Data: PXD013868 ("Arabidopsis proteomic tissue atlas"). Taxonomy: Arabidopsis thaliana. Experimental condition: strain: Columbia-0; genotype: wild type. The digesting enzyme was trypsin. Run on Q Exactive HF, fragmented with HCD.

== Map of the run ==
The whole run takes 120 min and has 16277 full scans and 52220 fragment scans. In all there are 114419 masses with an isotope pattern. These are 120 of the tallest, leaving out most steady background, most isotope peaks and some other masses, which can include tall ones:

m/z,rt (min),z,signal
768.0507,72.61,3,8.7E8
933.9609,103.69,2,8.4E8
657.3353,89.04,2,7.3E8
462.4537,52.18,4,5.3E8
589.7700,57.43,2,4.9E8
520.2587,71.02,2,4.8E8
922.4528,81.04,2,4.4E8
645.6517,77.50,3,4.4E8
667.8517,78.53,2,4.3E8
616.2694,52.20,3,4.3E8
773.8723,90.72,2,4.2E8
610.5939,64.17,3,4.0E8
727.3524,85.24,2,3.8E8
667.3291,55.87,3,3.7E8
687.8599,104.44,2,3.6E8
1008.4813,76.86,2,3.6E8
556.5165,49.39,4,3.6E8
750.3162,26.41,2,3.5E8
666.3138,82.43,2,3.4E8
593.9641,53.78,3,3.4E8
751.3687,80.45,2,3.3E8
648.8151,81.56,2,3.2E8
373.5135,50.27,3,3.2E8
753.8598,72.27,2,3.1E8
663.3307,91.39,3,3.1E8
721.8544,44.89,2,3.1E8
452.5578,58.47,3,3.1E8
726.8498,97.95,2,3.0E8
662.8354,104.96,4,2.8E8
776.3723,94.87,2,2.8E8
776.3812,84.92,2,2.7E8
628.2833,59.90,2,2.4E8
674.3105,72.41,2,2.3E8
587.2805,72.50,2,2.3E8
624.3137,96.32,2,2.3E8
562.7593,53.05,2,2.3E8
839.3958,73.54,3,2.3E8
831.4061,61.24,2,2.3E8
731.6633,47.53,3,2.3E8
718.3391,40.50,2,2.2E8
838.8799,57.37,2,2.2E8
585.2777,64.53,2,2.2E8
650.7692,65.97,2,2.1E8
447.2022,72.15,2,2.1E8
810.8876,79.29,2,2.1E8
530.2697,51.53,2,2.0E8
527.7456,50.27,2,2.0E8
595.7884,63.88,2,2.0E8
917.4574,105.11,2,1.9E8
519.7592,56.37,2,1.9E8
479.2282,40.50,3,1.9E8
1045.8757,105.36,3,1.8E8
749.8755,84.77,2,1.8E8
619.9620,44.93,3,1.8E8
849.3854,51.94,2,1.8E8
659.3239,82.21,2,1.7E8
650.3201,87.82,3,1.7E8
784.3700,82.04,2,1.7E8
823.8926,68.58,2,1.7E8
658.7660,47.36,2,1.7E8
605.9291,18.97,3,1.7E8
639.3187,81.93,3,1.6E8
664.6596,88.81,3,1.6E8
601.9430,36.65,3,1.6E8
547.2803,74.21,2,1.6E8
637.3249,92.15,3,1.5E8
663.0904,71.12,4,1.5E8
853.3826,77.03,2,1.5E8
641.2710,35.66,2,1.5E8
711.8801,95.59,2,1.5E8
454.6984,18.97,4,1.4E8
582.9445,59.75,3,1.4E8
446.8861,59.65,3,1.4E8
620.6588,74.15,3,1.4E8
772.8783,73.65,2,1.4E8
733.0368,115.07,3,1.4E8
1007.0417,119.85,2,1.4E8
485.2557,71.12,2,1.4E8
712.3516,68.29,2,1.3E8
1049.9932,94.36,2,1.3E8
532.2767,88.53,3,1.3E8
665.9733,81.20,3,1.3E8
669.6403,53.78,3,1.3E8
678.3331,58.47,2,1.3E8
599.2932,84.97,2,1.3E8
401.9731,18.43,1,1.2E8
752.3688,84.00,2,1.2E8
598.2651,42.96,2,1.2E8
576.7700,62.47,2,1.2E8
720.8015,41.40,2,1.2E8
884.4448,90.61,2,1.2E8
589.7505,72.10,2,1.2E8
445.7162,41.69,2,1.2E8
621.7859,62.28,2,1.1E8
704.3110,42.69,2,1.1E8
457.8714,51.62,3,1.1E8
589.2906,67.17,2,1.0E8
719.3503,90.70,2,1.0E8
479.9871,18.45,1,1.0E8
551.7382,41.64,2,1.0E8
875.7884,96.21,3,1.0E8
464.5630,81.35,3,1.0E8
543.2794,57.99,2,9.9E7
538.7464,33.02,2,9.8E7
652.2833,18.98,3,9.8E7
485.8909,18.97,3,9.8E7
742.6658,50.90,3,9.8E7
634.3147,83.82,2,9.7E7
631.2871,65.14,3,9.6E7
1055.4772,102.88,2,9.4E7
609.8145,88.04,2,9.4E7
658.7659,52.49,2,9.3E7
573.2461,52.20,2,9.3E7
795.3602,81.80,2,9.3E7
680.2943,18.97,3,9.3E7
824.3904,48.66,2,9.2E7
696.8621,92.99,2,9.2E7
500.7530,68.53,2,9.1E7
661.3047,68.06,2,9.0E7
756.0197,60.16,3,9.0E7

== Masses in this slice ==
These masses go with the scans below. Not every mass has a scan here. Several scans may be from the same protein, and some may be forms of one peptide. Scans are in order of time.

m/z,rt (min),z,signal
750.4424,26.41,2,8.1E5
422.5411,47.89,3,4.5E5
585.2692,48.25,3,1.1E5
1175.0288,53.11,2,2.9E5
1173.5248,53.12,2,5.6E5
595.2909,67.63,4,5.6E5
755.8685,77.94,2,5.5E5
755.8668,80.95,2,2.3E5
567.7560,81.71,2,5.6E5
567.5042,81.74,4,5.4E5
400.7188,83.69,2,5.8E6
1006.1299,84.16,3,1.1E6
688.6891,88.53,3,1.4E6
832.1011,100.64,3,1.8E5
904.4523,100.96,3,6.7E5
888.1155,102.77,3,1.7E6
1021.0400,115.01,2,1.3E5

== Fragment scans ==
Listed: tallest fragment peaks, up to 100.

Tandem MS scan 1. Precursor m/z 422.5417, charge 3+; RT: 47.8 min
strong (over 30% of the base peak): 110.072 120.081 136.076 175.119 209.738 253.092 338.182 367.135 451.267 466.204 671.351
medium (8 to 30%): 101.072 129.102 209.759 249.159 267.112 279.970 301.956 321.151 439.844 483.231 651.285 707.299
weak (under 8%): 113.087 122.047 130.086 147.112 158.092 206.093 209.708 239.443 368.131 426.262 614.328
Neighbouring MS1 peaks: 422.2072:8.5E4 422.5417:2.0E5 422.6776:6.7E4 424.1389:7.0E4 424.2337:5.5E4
Shortlist:
  DHNVQGYIYR via the M+1 peak	0.99
From: Glucose-1-phosphate adenylyltransferase large subunit 3, chloroplastic (APL3, P55231)
Ion assignments: 101.072 [immonium Q], 110.072 [immonium H], 136.076 [immonium Y], 158.092 [y1-NH3], 175.119 [y1], 253.092 [b2], 338.182 [y2], 367.135 [b3], 451.267 [y3], 466.204 [b4], 614.328 [y4], 651.285 [b6], 671.351 [y5]

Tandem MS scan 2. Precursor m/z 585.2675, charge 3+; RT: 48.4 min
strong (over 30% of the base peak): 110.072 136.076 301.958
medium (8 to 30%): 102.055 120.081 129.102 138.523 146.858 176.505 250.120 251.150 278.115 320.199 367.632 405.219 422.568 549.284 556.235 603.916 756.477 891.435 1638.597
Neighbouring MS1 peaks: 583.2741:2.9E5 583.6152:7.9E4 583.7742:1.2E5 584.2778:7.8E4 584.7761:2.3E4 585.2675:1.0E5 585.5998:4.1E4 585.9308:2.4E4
Shortlist:
  KKC(cam)EVNFEYMDYK	0.55
  none of these	0.45
From: GPI-anchored protein LORELEI (LRE, B3GS44), if the peptide is right
Ion assignments: 102.055 [immonium E], 120.081 [immonium F], 129.102 [b2 2+], 136.076 [immonium Y], 556.235 [y4]

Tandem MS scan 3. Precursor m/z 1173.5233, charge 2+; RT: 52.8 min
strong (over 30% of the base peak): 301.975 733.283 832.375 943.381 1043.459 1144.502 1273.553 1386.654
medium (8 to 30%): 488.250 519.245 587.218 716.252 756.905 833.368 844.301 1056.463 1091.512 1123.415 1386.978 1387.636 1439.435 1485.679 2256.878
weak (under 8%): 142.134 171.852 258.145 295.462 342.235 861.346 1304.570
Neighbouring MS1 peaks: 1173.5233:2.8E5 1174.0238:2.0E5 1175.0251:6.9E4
Shortlist:
  QVNM(ox)DEQVIETPNPSEEDQK	0.90
From: BTB/POZ domain-containing protein At5g03250 (At5g03250, Q9LYW0)
Ion assignments: 258.145 [y2-NH3], 519.245 [y4], 587.218 [b5-NH3], 716.252 [b6-NH3], 733.283 [b6], 832.375 [y7], 844.301 [b7-NH3], 861.346 [b7], 943.381 [b8-NH3], 1043.459 [y9], 1056.463 [b9-NH3], 1144.502 [y10], 1273.553 [y11], 1386.654 [y12], 1485.679 [y13]

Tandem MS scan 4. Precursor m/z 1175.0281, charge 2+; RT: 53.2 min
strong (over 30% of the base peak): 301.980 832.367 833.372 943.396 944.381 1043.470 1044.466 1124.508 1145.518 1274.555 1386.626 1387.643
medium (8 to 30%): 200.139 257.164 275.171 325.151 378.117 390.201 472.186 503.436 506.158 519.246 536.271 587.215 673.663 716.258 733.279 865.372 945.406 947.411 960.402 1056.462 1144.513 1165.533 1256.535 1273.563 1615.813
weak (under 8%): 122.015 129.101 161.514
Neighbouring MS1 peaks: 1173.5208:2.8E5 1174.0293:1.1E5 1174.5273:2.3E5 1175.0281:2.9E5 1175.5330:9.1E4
Shortlist:
  QVNM(ox)DEQVIETPNPSEEDQK via the M+3 peak	0.90
From: BTB/POZ domain-containing protein At5g03250 (At5g03250, Q9LYW0)
Ion assignments: 129.101 [y1-H2O], 200.139 [a2], 275.171 [y2], 325.151 [b3-NH3], 390.201 [y3], 472.186 [b4-NH3], 506.158 [internal NM(ox)DE], 519.246 [y4], 587.215 [b5-NH3], 716.258 [b6-NH3], 733.279 [b6], 832.367 [y7], 833.372 [y7 iso1], 943.396 [b8-NH3], 960.402 [b8], 1043.470 [y9], 1044.466 [y9 iso1], 1056.462 [b9-NH3], 1144.513 [y10], 1145.518 [y10 iso1], 1256.535 [y11-NH3], 1273.563 [y11], 1386.626 [y12]

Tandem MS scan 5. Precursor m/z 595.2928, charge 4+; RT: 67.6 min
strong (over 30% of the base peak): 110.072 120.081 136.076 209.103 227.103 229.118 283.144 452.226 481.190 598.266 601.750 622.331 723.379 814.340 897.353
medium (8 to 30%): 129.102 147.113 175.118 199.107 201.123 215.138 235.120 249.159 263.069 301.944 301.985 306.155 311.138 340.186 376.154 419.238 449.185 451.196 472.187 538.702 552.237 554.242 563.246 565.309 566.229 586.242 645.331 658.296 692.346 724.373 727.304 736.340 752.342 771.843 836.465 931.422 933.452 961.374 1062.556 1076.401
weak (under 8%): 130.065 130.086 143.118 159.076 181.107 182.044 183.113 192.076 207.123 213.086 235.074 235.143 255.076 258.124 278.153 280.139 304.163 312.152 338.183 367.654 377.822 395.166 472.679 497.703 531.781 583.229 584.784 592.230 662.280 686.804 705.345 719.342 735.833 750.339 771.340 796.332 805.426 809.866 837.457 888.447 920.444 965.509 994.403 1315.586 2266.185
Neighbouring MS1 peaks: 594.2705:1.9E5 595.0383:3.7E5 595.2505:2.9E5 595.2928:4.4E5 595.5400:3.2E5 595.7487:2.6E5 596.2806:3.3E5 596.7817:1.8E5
Shortlist:
  AHADSHYDPHALPEITGINYR via the M+1 peak	0.99
From: RIC1 C-terminal alpha solenoid region domain-containing protein (C24_LOCUS16402, A0A5S9XMS9)
Ion assignments: 110.072 [immonium H], 136.076 [immonium Y], 175.118 [y1], 181.107 [a2], 209.103 [b2], 280.139 [b3], 306.155 [internal PHA], 338.183 [y2], 340.186 [internal LPE], 377.822 [b10 3+], 395.166 [b4], 419.238 [internal PHAL], 449.185 [b8 2+], 452.226 [y3], 497.703 [b9 2+], 531.781 [y9 2+], 565.309 [y4], 566.229 [b10 2+], 601.750 [b11 2+], 622.331 [y5], 658.296 [b12 2+], 723.379 [y6], 771.340 [b14 2+], 771.843 [b14 2+ iso1], 836.465 [y7], 897.353 [b8], 965.509 [y8], 994.403 [b9], 1062.556 [y9], 1315.586 [b12]

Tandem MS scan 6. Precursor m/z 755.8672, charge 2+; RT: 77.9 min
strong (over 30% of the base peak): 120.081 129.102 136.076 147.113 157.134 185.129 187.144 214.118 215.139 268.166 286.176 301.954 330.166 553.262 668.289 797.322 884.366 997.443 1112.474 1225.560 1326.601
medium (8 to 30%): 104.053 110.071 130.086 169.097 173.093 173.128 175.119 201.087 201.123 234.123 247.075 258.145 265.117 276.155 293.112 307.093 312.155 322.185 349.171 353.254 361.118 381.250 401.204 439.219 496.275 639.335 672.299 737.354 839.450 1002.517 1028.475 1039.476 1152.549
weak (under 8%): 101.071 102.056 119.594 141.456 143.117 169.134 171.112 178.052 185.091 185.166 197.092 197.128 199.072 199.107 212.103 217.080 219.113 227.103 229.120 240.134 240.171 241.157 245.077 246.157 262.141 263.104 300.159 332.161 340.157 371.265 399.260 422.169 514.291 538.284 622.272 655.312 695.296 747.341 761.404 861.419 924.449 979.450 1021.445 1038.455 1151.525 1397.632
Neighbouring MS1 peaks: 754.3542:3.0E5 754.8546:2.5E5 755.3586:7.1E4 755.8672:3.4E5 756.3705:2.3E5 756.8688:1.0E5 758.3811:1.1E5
Shortlist:
  LATLDLSEN(deam)GFSDK	0.99
From: Leucine-rich repeat receptor-like protein kinase PEPR1 (PEPR1, Q9SSL9)
Ion assignments: 102.056 [immonium E], 120.081 [immonium F], 129.102 [y1-H2O], 130.086 [y1-NH3], 147.113 [y1], 157.134 [a2], 173.093 [internal AT], 173.128 [internal LS-CO], 185.129 [b2], 187.144 [internal TL-CO], 197.128 [internal TL-H2O], 199.072 [internal SE-H2O], 201.123 [internal LS], 215.139 [internal TL], 217.080 [internal SE], 229.120 [internal LD], 245.077 [internal EN(deam)], 262.141 [y2], 268.166 [b3-H2O], 286.176 [b3], 312.155 [internal TLD-H2O], 330.166 [internal TLD], 349.171 [y3], 371.265 [a4], 381.250 [b4-H2O], 399.260 [b4], 401.204 [internal ATLD], 496.275 [b5-H2O], 514.291 [b5], 553.262 [y5], 668.289 [y6], 797.322 [y7], 884.366 [y8], 997.443 [y9], 1112.474 [y10], 1225.560 [y11], 1326.601 [y12], 1397.632 [y13]

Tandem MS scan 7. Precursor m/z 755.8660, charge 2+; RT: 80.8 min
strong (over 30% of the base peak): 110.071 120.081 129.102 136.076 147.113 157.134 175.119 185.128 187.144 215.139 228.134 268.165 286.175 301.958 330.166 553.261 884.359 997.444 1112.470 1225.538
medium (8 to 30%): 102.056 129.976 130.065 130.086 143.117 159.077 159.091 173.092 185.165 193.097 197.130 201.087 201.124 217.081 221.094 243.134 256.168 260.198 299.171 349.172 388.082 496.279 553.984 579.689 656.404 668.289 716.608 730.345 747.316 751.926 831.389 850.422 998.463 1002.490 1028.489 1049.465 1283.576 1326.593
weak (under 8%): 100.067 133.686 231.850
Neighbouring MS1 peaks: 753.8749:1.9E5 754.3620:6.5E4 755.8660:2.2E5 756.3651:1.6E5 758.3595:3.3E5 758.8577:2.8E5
The same precursor as scan 6, but 3 min later. Recurring here: scan 6's y3, y5, y6, y8, y9, y10, y11 and y12.
Shortlist:
  LATLDLSEN(deam)GFSDK	0.99
From: Leucine-rich repeat receptor-like protein kinase PEPR1 (PEPR1, Q9SSL9)
Ion assignments: 102.056 [immonium E], 120.081 [immonium F], 129.102 [y1-H2O], 130.086 [y1-NH3], 147.113 [y1], 157.134 [a2], 173.092 [internal AT], 185.128 [b2], 187.144 [internal TL-CO], 197.130 [internal TL-H2O], 201.124 [internal LS], 215.139 [internal TL], 217.081 [internal SE], 268.165 [b3-H2O], 286.175 [b3], 330.166 [internal TLD], 349.172 [y3], 496.279 [b5-H2O], 553.261 [y5], 668.289 [y6], 884.359 [y8], 997.444 [y9], 998.463 [b10-NH3], 1112.470 [y10], 1225.538 [y11], 1326.593 [y12]

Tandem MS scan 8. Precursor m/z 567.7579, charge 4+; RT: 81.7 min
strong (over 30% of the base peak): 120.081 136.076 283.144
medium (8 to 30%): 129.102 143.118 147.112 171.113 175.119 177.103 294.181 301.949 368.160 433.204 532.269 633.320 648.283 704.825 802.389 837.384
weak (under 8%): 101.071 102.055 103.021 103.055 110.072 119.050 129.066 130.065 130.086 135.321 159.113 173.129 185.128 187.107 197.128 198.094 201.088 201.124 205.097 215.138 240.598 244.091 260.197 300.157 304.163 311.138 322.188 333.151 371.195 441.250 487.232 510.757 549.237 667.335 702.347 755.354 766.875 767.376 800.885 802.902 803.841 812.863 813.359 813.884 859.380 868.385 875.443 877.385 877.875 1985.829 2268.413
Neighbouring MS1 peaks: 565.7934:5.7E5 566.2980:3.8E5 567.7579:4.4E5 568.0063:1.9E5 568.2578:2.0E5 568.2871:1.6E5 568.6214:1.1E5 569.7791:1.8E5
Shortlist:
  FYGFQDTLC(cam)DDRGNHFFK via the M+1 peak	0.95
From: Probable pectinesterase 49 (PME49, Q9LY18)
Ion assignments: 101.071 [immonium Q], 110.072 [immonium H], 120.081 [immonium F], 129.102 [y1-H2O], 130.086 [y1-NH3], 136.076 [immonium Y], 147.112 [y1], 177.103 [internal GF-CO], 197.128 [internal TL-H2O], 205.097 [internal GF], 215.138 [internal TL], 244.091 [internal QD], 283.144 [a2], 294.181 [y2], 311.138 [b2], 368.160 [b3], 441.250 [y3], 510.757 [y8 2+], 648.283 [y10 2+], 704.825 [y11 2+], 755.354 [y12 2+], 812.863 [y13 2+], 813.359 [y13 2+ iso1], 868.385 [y14-NH3 2+]

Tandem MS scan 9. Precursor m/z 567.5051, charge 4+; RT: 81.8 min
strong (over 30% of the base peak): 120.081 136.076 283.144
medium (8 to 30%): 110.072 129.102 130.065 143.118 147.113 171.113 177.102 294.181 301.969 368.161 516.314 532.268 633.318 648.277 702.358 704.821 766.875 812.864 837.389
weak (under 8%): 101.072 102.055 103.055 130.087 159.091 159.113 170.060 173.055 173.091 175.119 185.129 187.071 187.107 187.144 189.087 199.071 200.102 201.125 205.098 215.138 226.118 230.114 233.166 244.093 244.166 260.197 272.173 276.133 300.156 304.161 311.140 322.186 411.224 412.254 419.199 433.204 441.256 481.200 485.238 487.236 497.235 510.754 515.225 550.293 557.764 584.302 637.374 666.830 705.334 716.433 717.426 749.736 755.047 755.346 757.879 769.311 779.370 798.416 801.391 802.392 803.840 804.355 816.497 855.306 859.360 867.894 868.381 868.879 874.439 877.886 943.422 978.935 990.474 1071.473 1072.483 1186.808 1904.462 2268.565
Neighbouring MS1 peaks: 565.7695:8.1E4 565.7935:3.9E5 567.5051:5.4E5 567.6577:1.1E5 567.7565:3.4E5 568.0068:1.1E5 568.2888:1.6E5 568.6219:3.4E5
Shortlist:
  FYGFQDTLC(cam)DDRGNHFFK	0.99
From: Probable pectinesterase 49 (PME49, Q9LY18)
Ion assignments: 101.072 [immonium Q], 110.072 [immonium H], 120.081 [immonium F], 129.102 [y1-H2O], 130.087 [y1-NH3], 136.076 [immonium Y], 147.113 [y1], 177.102 [internal GF-CO], 187.144 [internal TL-CO], 205.098 [internal GF], 215.138 [internal TL], 244.093 [internal QD], 276.133 [internal FQ], 283.144 [a2], 294.181 [y2], 311.140 [b2], 368.161 [b3], 441.256 [y3], 487.236 [a4], 510.754 [y8 2+], 515.225 [b4], 648.277 [y10 2+], 704.821 [y11 2+], 755.346 [y12 2+], 804.355 [y13-NH3 2+], 812.864 [y13 2+], 859.360 [b7], 867.894 [y14-H2O 2+], 868.381 [y14-NH3 2+], 868.879 [y14-NH3 2+ iso1], 978.935 [y16 2+]
Probably co-isolated: VAEAVDKDELTVEER (3+), giving 171.113 [b2], 175.119 [y1], 300.156 [b3], 304.161 [y2], 433.204 [y3], 633.318 [y5], 990.474 [y8]

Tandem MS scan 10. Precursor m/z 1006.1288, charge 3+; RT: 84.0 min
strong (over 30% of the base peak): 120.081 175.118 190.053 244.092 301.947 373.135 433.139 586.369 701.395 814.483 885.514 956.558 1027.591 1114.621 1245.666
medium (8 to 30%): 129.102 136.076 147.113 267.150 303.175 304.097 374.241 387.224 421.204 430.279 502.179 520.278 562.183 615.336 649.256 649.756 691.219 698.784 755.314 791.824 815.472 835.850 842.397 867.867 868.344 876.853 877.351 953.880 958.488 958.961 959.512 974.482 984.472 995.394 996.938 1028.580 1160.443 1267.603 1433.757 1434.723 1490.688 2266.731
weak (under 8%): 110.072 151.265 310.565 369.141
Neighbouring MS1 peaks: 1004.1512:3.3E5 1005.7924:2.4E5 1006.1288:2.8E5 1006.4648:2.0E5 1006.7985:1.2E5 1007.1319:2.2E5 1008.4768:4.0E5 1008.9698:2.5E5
Shortlist: unidentified

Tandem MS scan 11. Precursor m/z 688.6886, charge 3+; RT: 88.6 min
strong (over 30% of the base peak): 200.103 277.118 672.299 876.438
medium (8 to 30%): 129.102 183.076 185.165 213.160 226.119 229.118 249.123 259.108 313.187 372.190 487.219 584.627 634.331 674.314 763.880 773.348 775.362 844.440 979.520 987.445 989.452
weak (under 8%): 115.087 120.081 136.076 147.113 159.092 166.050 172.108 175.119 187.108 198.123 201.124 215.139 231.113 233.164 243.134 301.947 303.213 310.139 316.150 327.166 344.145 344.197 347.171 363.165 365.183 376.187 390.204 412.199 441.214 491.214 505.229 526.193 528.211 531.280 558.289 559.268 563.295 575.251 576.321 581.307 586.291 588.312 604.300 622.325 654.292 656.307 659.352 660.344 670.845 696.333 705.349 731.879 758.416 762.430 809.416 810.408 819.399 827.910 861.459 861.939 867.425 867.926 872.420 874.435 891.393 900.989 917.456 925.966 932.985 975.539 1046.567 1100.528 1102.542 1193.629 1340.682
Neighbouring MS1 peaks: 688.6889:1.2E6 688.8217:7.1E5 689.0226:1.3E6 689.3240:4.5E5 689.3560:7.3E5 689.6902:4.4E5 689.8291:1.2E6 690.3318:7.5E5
Shortlist:
  AQIPQWFM(ox)ANVKPFSQR	0.99
From: Probable pectinesterase 49 (PME49, Q9LY18)
Ion assignments: 120.081 [immonium F], 159.092 [immonium W], 172.108 [a2], 175.119 [y1], 183.076 [b2-NH3], 200.103 [b2], 313.187 [b3], 363.165 [internal FSQ], 390.204 [y3], 412.199 [internal PQW], 559.268 [internal PQWF], 584.627 [y14 3+], 588.312 [y10-H2O 2+], 622.325 [y15 3+], 634.331 [y5], 670.845 [y11 2+], 731.879 [y12-CH4SO 2+], 762.430 [y6], 763.880 [y12 2+], 819.399 [y13-NH3 2+], 827.910 [y13 2+], 844.440 [y14-CH4SO 2+], 867.425 [y14-H2O 2+], 867.926 [y14-NH3 2+], 876.438 [y14 2+], 932.985 [y15 2+], 975.539 [y8], 1046.567 [y9], 1193.629 [y10], 1340.682 [y11]
Probably co-isolated: VLEDGDLQTLGIIDYDKR (3+), giving 213.160 [b2], 303.213 [y2], 581.307 [y4], 696.333 [y5], 809.416 [y6], 979.520 [y8]

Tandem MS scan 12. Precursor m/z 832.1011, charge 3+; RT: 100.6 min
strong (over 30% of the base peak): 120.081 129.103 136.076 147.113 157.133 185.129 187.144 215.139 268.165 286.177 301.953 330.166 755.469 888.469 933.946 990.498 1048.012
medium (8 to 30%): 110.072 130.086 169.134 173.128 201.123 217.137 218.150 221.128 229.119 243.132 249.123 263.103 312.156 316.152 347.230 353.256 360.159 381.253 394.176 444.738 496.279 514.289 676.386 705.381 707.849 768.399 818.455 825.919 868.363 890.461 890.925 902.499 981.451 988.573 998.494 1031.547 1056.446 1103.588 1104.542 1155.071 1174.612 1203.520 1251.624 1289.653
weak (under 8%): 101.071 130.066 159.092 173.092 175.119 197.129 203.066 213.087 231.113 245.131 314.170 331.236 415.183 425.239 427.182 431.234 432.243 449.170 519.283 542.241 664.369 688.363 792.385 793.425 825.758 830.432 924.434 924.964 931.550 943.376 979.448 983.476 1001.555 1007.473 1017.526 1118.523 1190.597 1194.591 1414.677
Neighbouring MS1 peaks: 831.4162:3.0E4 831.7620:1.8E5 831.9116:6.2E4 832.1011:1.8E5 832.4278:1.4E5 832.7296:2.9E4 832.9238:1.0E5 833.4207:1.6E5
Shortlist:
  LATLDLSEN(deam)GFSDKIPDTLDSLK via the M+1 peak	0.90
From: Leucine-rich repeat receptor-like protein kinase PEPR1 (PEPR1, Q9SSL9)
Ion assignments: 120.081 [immonium F], 129.103 [y1-H2O], 130.086 [y1-NH3], 147.113 [y1], 157.133 [a2], 173.092 [internal AT], 173.128 [internal LS-CO], 185.129 [b2], 187.144 [internal TL-CO], 197.129 [internal TL-H2O], 201.123 [internal LS], 203.066 [internal SD], 213.087 [internal PD], 215.139 [internal TL], 229.119 [internal LD], 268.165 [b3-H2O], 286.177 [b3], 312.156 [internal TLD-H2O], 316.152 [internal DLS], 330.166 [internal TLD], 347.230 [y3], 381.253 [b4-H2O], 444.738 [y8 2+], 449.170 [internal EN(deam)GF], 496.279 [b5-H2O], 514.289 [b5], 676.386 [y6], 768.399 [y14 2+], 825.758 [parent-H2O 3+], 825.919 [y15 2+], 888.469 [y8], 933.946 [y17 2+], 990.498 [y18 2+], 1001.555 [y9], 1048.012 [y19 2+], 1104.542 [y20 2+], 1155.071 [y21 2+], 1190.597 [y22 2+]

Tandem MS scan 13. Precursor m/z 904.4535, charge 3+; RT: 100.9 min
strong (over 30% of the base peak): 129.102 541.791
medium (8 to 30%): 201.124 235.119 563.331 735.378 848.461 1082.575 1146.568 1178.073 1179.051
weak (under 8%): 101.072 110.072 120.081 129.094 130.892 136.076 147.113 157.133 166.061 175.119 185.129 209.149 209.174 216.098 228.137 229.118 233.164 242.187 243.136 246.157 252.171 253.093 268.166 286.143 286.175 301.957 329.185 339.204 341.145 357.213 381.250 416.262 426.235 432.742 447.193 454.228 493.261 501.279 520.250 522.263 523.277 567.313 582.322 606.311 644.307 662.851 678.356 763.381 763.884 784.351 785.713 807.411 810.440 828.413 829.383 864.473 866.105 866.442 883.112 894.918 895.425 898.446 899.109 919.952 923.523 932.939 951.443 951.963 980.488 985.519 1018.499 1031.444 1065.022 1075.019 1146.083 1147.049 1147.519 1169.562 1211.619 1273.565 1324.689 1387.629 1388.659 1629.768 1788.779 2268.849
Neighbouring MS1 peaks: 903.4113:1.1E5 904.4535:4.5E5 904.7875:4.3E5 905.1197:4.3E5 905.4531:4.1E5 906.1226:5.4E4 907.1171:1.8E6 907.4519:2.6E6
Shortlist:
  DIKPENILM(ox)DSDLEPHIGDFGLAR	0.99
From: Leucine-rich repeat receptor-like protein kinase PEPR1 (PEPR1, Q9SSL9)
Ion assignments: 110.072 [immonium H], 120.081 [immonium F], 157.133 [internal LA-CO], 175.119 [y1], 185.129 [internal LA], 201.124 [a2], 229.118 [b2], 235.119 [internal PH], 242.187 [internal IK], 243.136 [internal LE], 246.157 [y2], 339.204 [b3-H2O], 341.145 [internal PEN], 357.213 [b3], 416.262 [y4], 454.228 [internal PENI], 493.261 [y9 2+], 520.250 [internal PHIGD], 541.791 [y10 2+], 563.331 [y5], 567.313 [internal PENIL], 606.311 [y11 2+], 662.851 [y12 2+], 678.356 [y6], 735.378 [y7], 763.884 [y14 2+], 785.713 [y21 3+], 810.440 [b7], 828.413 [y22 3+], 848.461 [y8], 866.105 [y23 3+], 866.442 [y23 3+ iso1], 883.112 [parent-CH4SO 3+], 894.918 [y16 2+], 898.446 [parent-H2O 3+], 923.523 [b8], 985.519 [y9], 1065.022 [y19 2+], 1075.019 [b19 2+], 1082.575 [y10], 1169.562 [y21-NH3 2+], 1178.073 [y21 2+], 1211.619 [y11], 1324.689 [y12], 1387.629 [b12], 1629.768 [b14]

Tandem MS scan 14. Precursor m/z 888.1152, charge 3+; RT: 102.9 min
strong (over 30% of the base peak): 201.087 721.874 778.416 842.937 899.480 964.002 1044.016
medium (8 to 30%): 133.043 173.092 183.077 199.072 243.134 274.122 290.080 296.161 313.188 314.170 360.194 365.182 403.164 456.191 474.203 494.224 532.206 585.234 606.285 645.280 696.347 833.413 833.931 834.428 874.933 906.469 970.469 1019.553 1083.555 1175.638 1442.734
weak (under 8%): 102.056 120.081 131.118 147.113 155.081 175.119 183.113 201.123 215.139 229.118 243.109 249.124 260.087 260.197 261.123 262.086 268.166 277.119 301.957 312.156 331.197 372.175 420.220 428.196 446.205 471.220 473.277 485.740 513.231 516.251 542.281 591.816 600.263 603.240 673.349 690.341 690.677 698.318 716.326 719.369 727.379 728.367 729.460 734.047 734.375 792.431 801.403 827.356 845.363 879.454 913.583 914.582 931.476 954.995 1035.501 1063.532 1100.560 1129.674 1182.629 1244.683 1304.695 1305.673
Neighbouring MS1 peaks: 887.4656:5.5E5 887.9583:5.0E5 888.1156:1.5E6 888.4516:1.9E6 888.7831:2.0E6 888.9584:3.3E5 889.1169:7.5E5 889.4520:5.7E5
Shortlist: unassigned
A peptide near this m/z would explain some peaks: VENQEGVLNFDEILR (2+), giving 175.119 [y1], 229.118 [b2], 471.220 [b4], 600.263 [b5], 906.469 [y7], 1019.553 [y8], 1175.638 [y10]

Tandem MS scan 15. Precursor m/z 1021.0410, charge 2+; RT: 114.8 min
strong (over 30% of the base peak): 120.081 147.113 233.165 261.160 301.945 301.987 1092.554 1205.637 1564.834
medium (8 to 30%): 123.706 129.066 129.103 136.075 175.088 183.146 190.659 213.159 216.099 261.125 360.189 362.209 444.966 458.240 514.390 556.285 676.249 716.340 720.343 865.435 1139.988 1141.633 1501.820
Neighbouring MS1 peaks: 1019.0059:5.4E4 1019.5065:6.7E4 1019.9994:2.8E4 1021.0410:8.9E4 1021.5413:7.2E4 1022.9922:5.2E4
Shortlist:
  FLTNPYVINLM(ox)DELTLK via the M+1 peak	0.90
From: DEAD-box ATP-dependent RNA helicase 8 (RH8, Q8RXK6)
Ion assignments: 120.081 [immonium F], 129.103 [y1-H2O], 136.075 [immonium Y], 147.113 [y1], 213.159 [internal VI], 216.099 [internal TN], 233.165 [a2], 261.125 [internal PY], 261.160 [b2], 362.209 [b3], 458.240 [b4-H2O], 556.285 [b5-NH3], 865.435 [y7], 1092.554 [y9], 1205.637 [y10], 1564.834 [y13]

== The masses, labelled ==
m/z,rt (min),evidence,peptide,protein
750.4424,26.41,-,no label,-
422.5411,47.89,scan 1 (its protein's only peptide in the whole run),DHNVQGYIYR via the M+1 peak,APL3 (rests on one peptide)
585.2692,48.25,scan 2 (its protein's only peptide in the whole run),KKC(cam)EVNFEYMDYK (uncertain),"LRE, if the peptide is right (rests on one peptide)"
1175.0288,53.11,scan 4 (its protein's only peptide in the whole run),QVNM(ox)DEQVIETPNPSEEDQK via the M+3 peak,At5g03250 (rests on one peptide)
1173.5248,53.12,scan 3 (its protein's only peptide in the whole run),QVNM(ox)DEQVIETPNPSEEDQK,At5g03250 (rests on one peptide)
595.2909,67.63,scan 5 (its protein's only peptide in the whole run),AHADSHYDPHALPEITGINYR via the M+1 peak,RIC1 C-terminal alpha solenoid region domain-containing protein (A0A5S9XMS9) (rests on one peptide)
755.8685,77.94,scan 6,LATLDLSEN(deam)GFSDK,PEPR1
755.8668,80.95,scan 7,LATLDLSEN(deam)GFSDK,PEPR1
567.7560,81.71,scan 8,FYGFQDTLC(cam)DDRGNHFFK via the M+1 peak,PME49
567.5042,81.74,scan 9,FYGFQDTLC(cam)DDRGNHFFK,PME49
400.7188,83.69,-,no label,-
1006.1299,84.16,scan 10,no label,-
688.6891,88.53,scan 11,AQIPQWFM(ox)ANVKPFSQR,PME49
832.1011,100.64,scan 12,LATLDLSEN(deam)GFSDKIPDTLDSLK via the M+1 peak,PEPR1
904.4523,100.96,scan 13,DIKPENILM(ox)DSDLEPHIGDFGLAR,PEPR1
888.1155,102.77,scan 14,no label,-
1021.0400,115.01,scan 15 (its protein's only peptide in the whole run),FLTNPYVINLM(ox)DELTLK via the M+1 peak,RH8 (rests on one peptide)

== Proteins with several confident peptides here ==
- Scans 6, 7, 12 and 13: 3 peptides of Leucine-rich repeat receptor-like protein kinase PEPR1 (PEPR1, Q9SSL9). These scans cover residues 125-147 and 954-977 of its 1123 residues.
- Scans 8, 9 and 11: 2 peptides of Probable pectinesterase 49 (PME49, Q9LY18). These scans cover residues 33-49 and 192-209 of its 361 residues.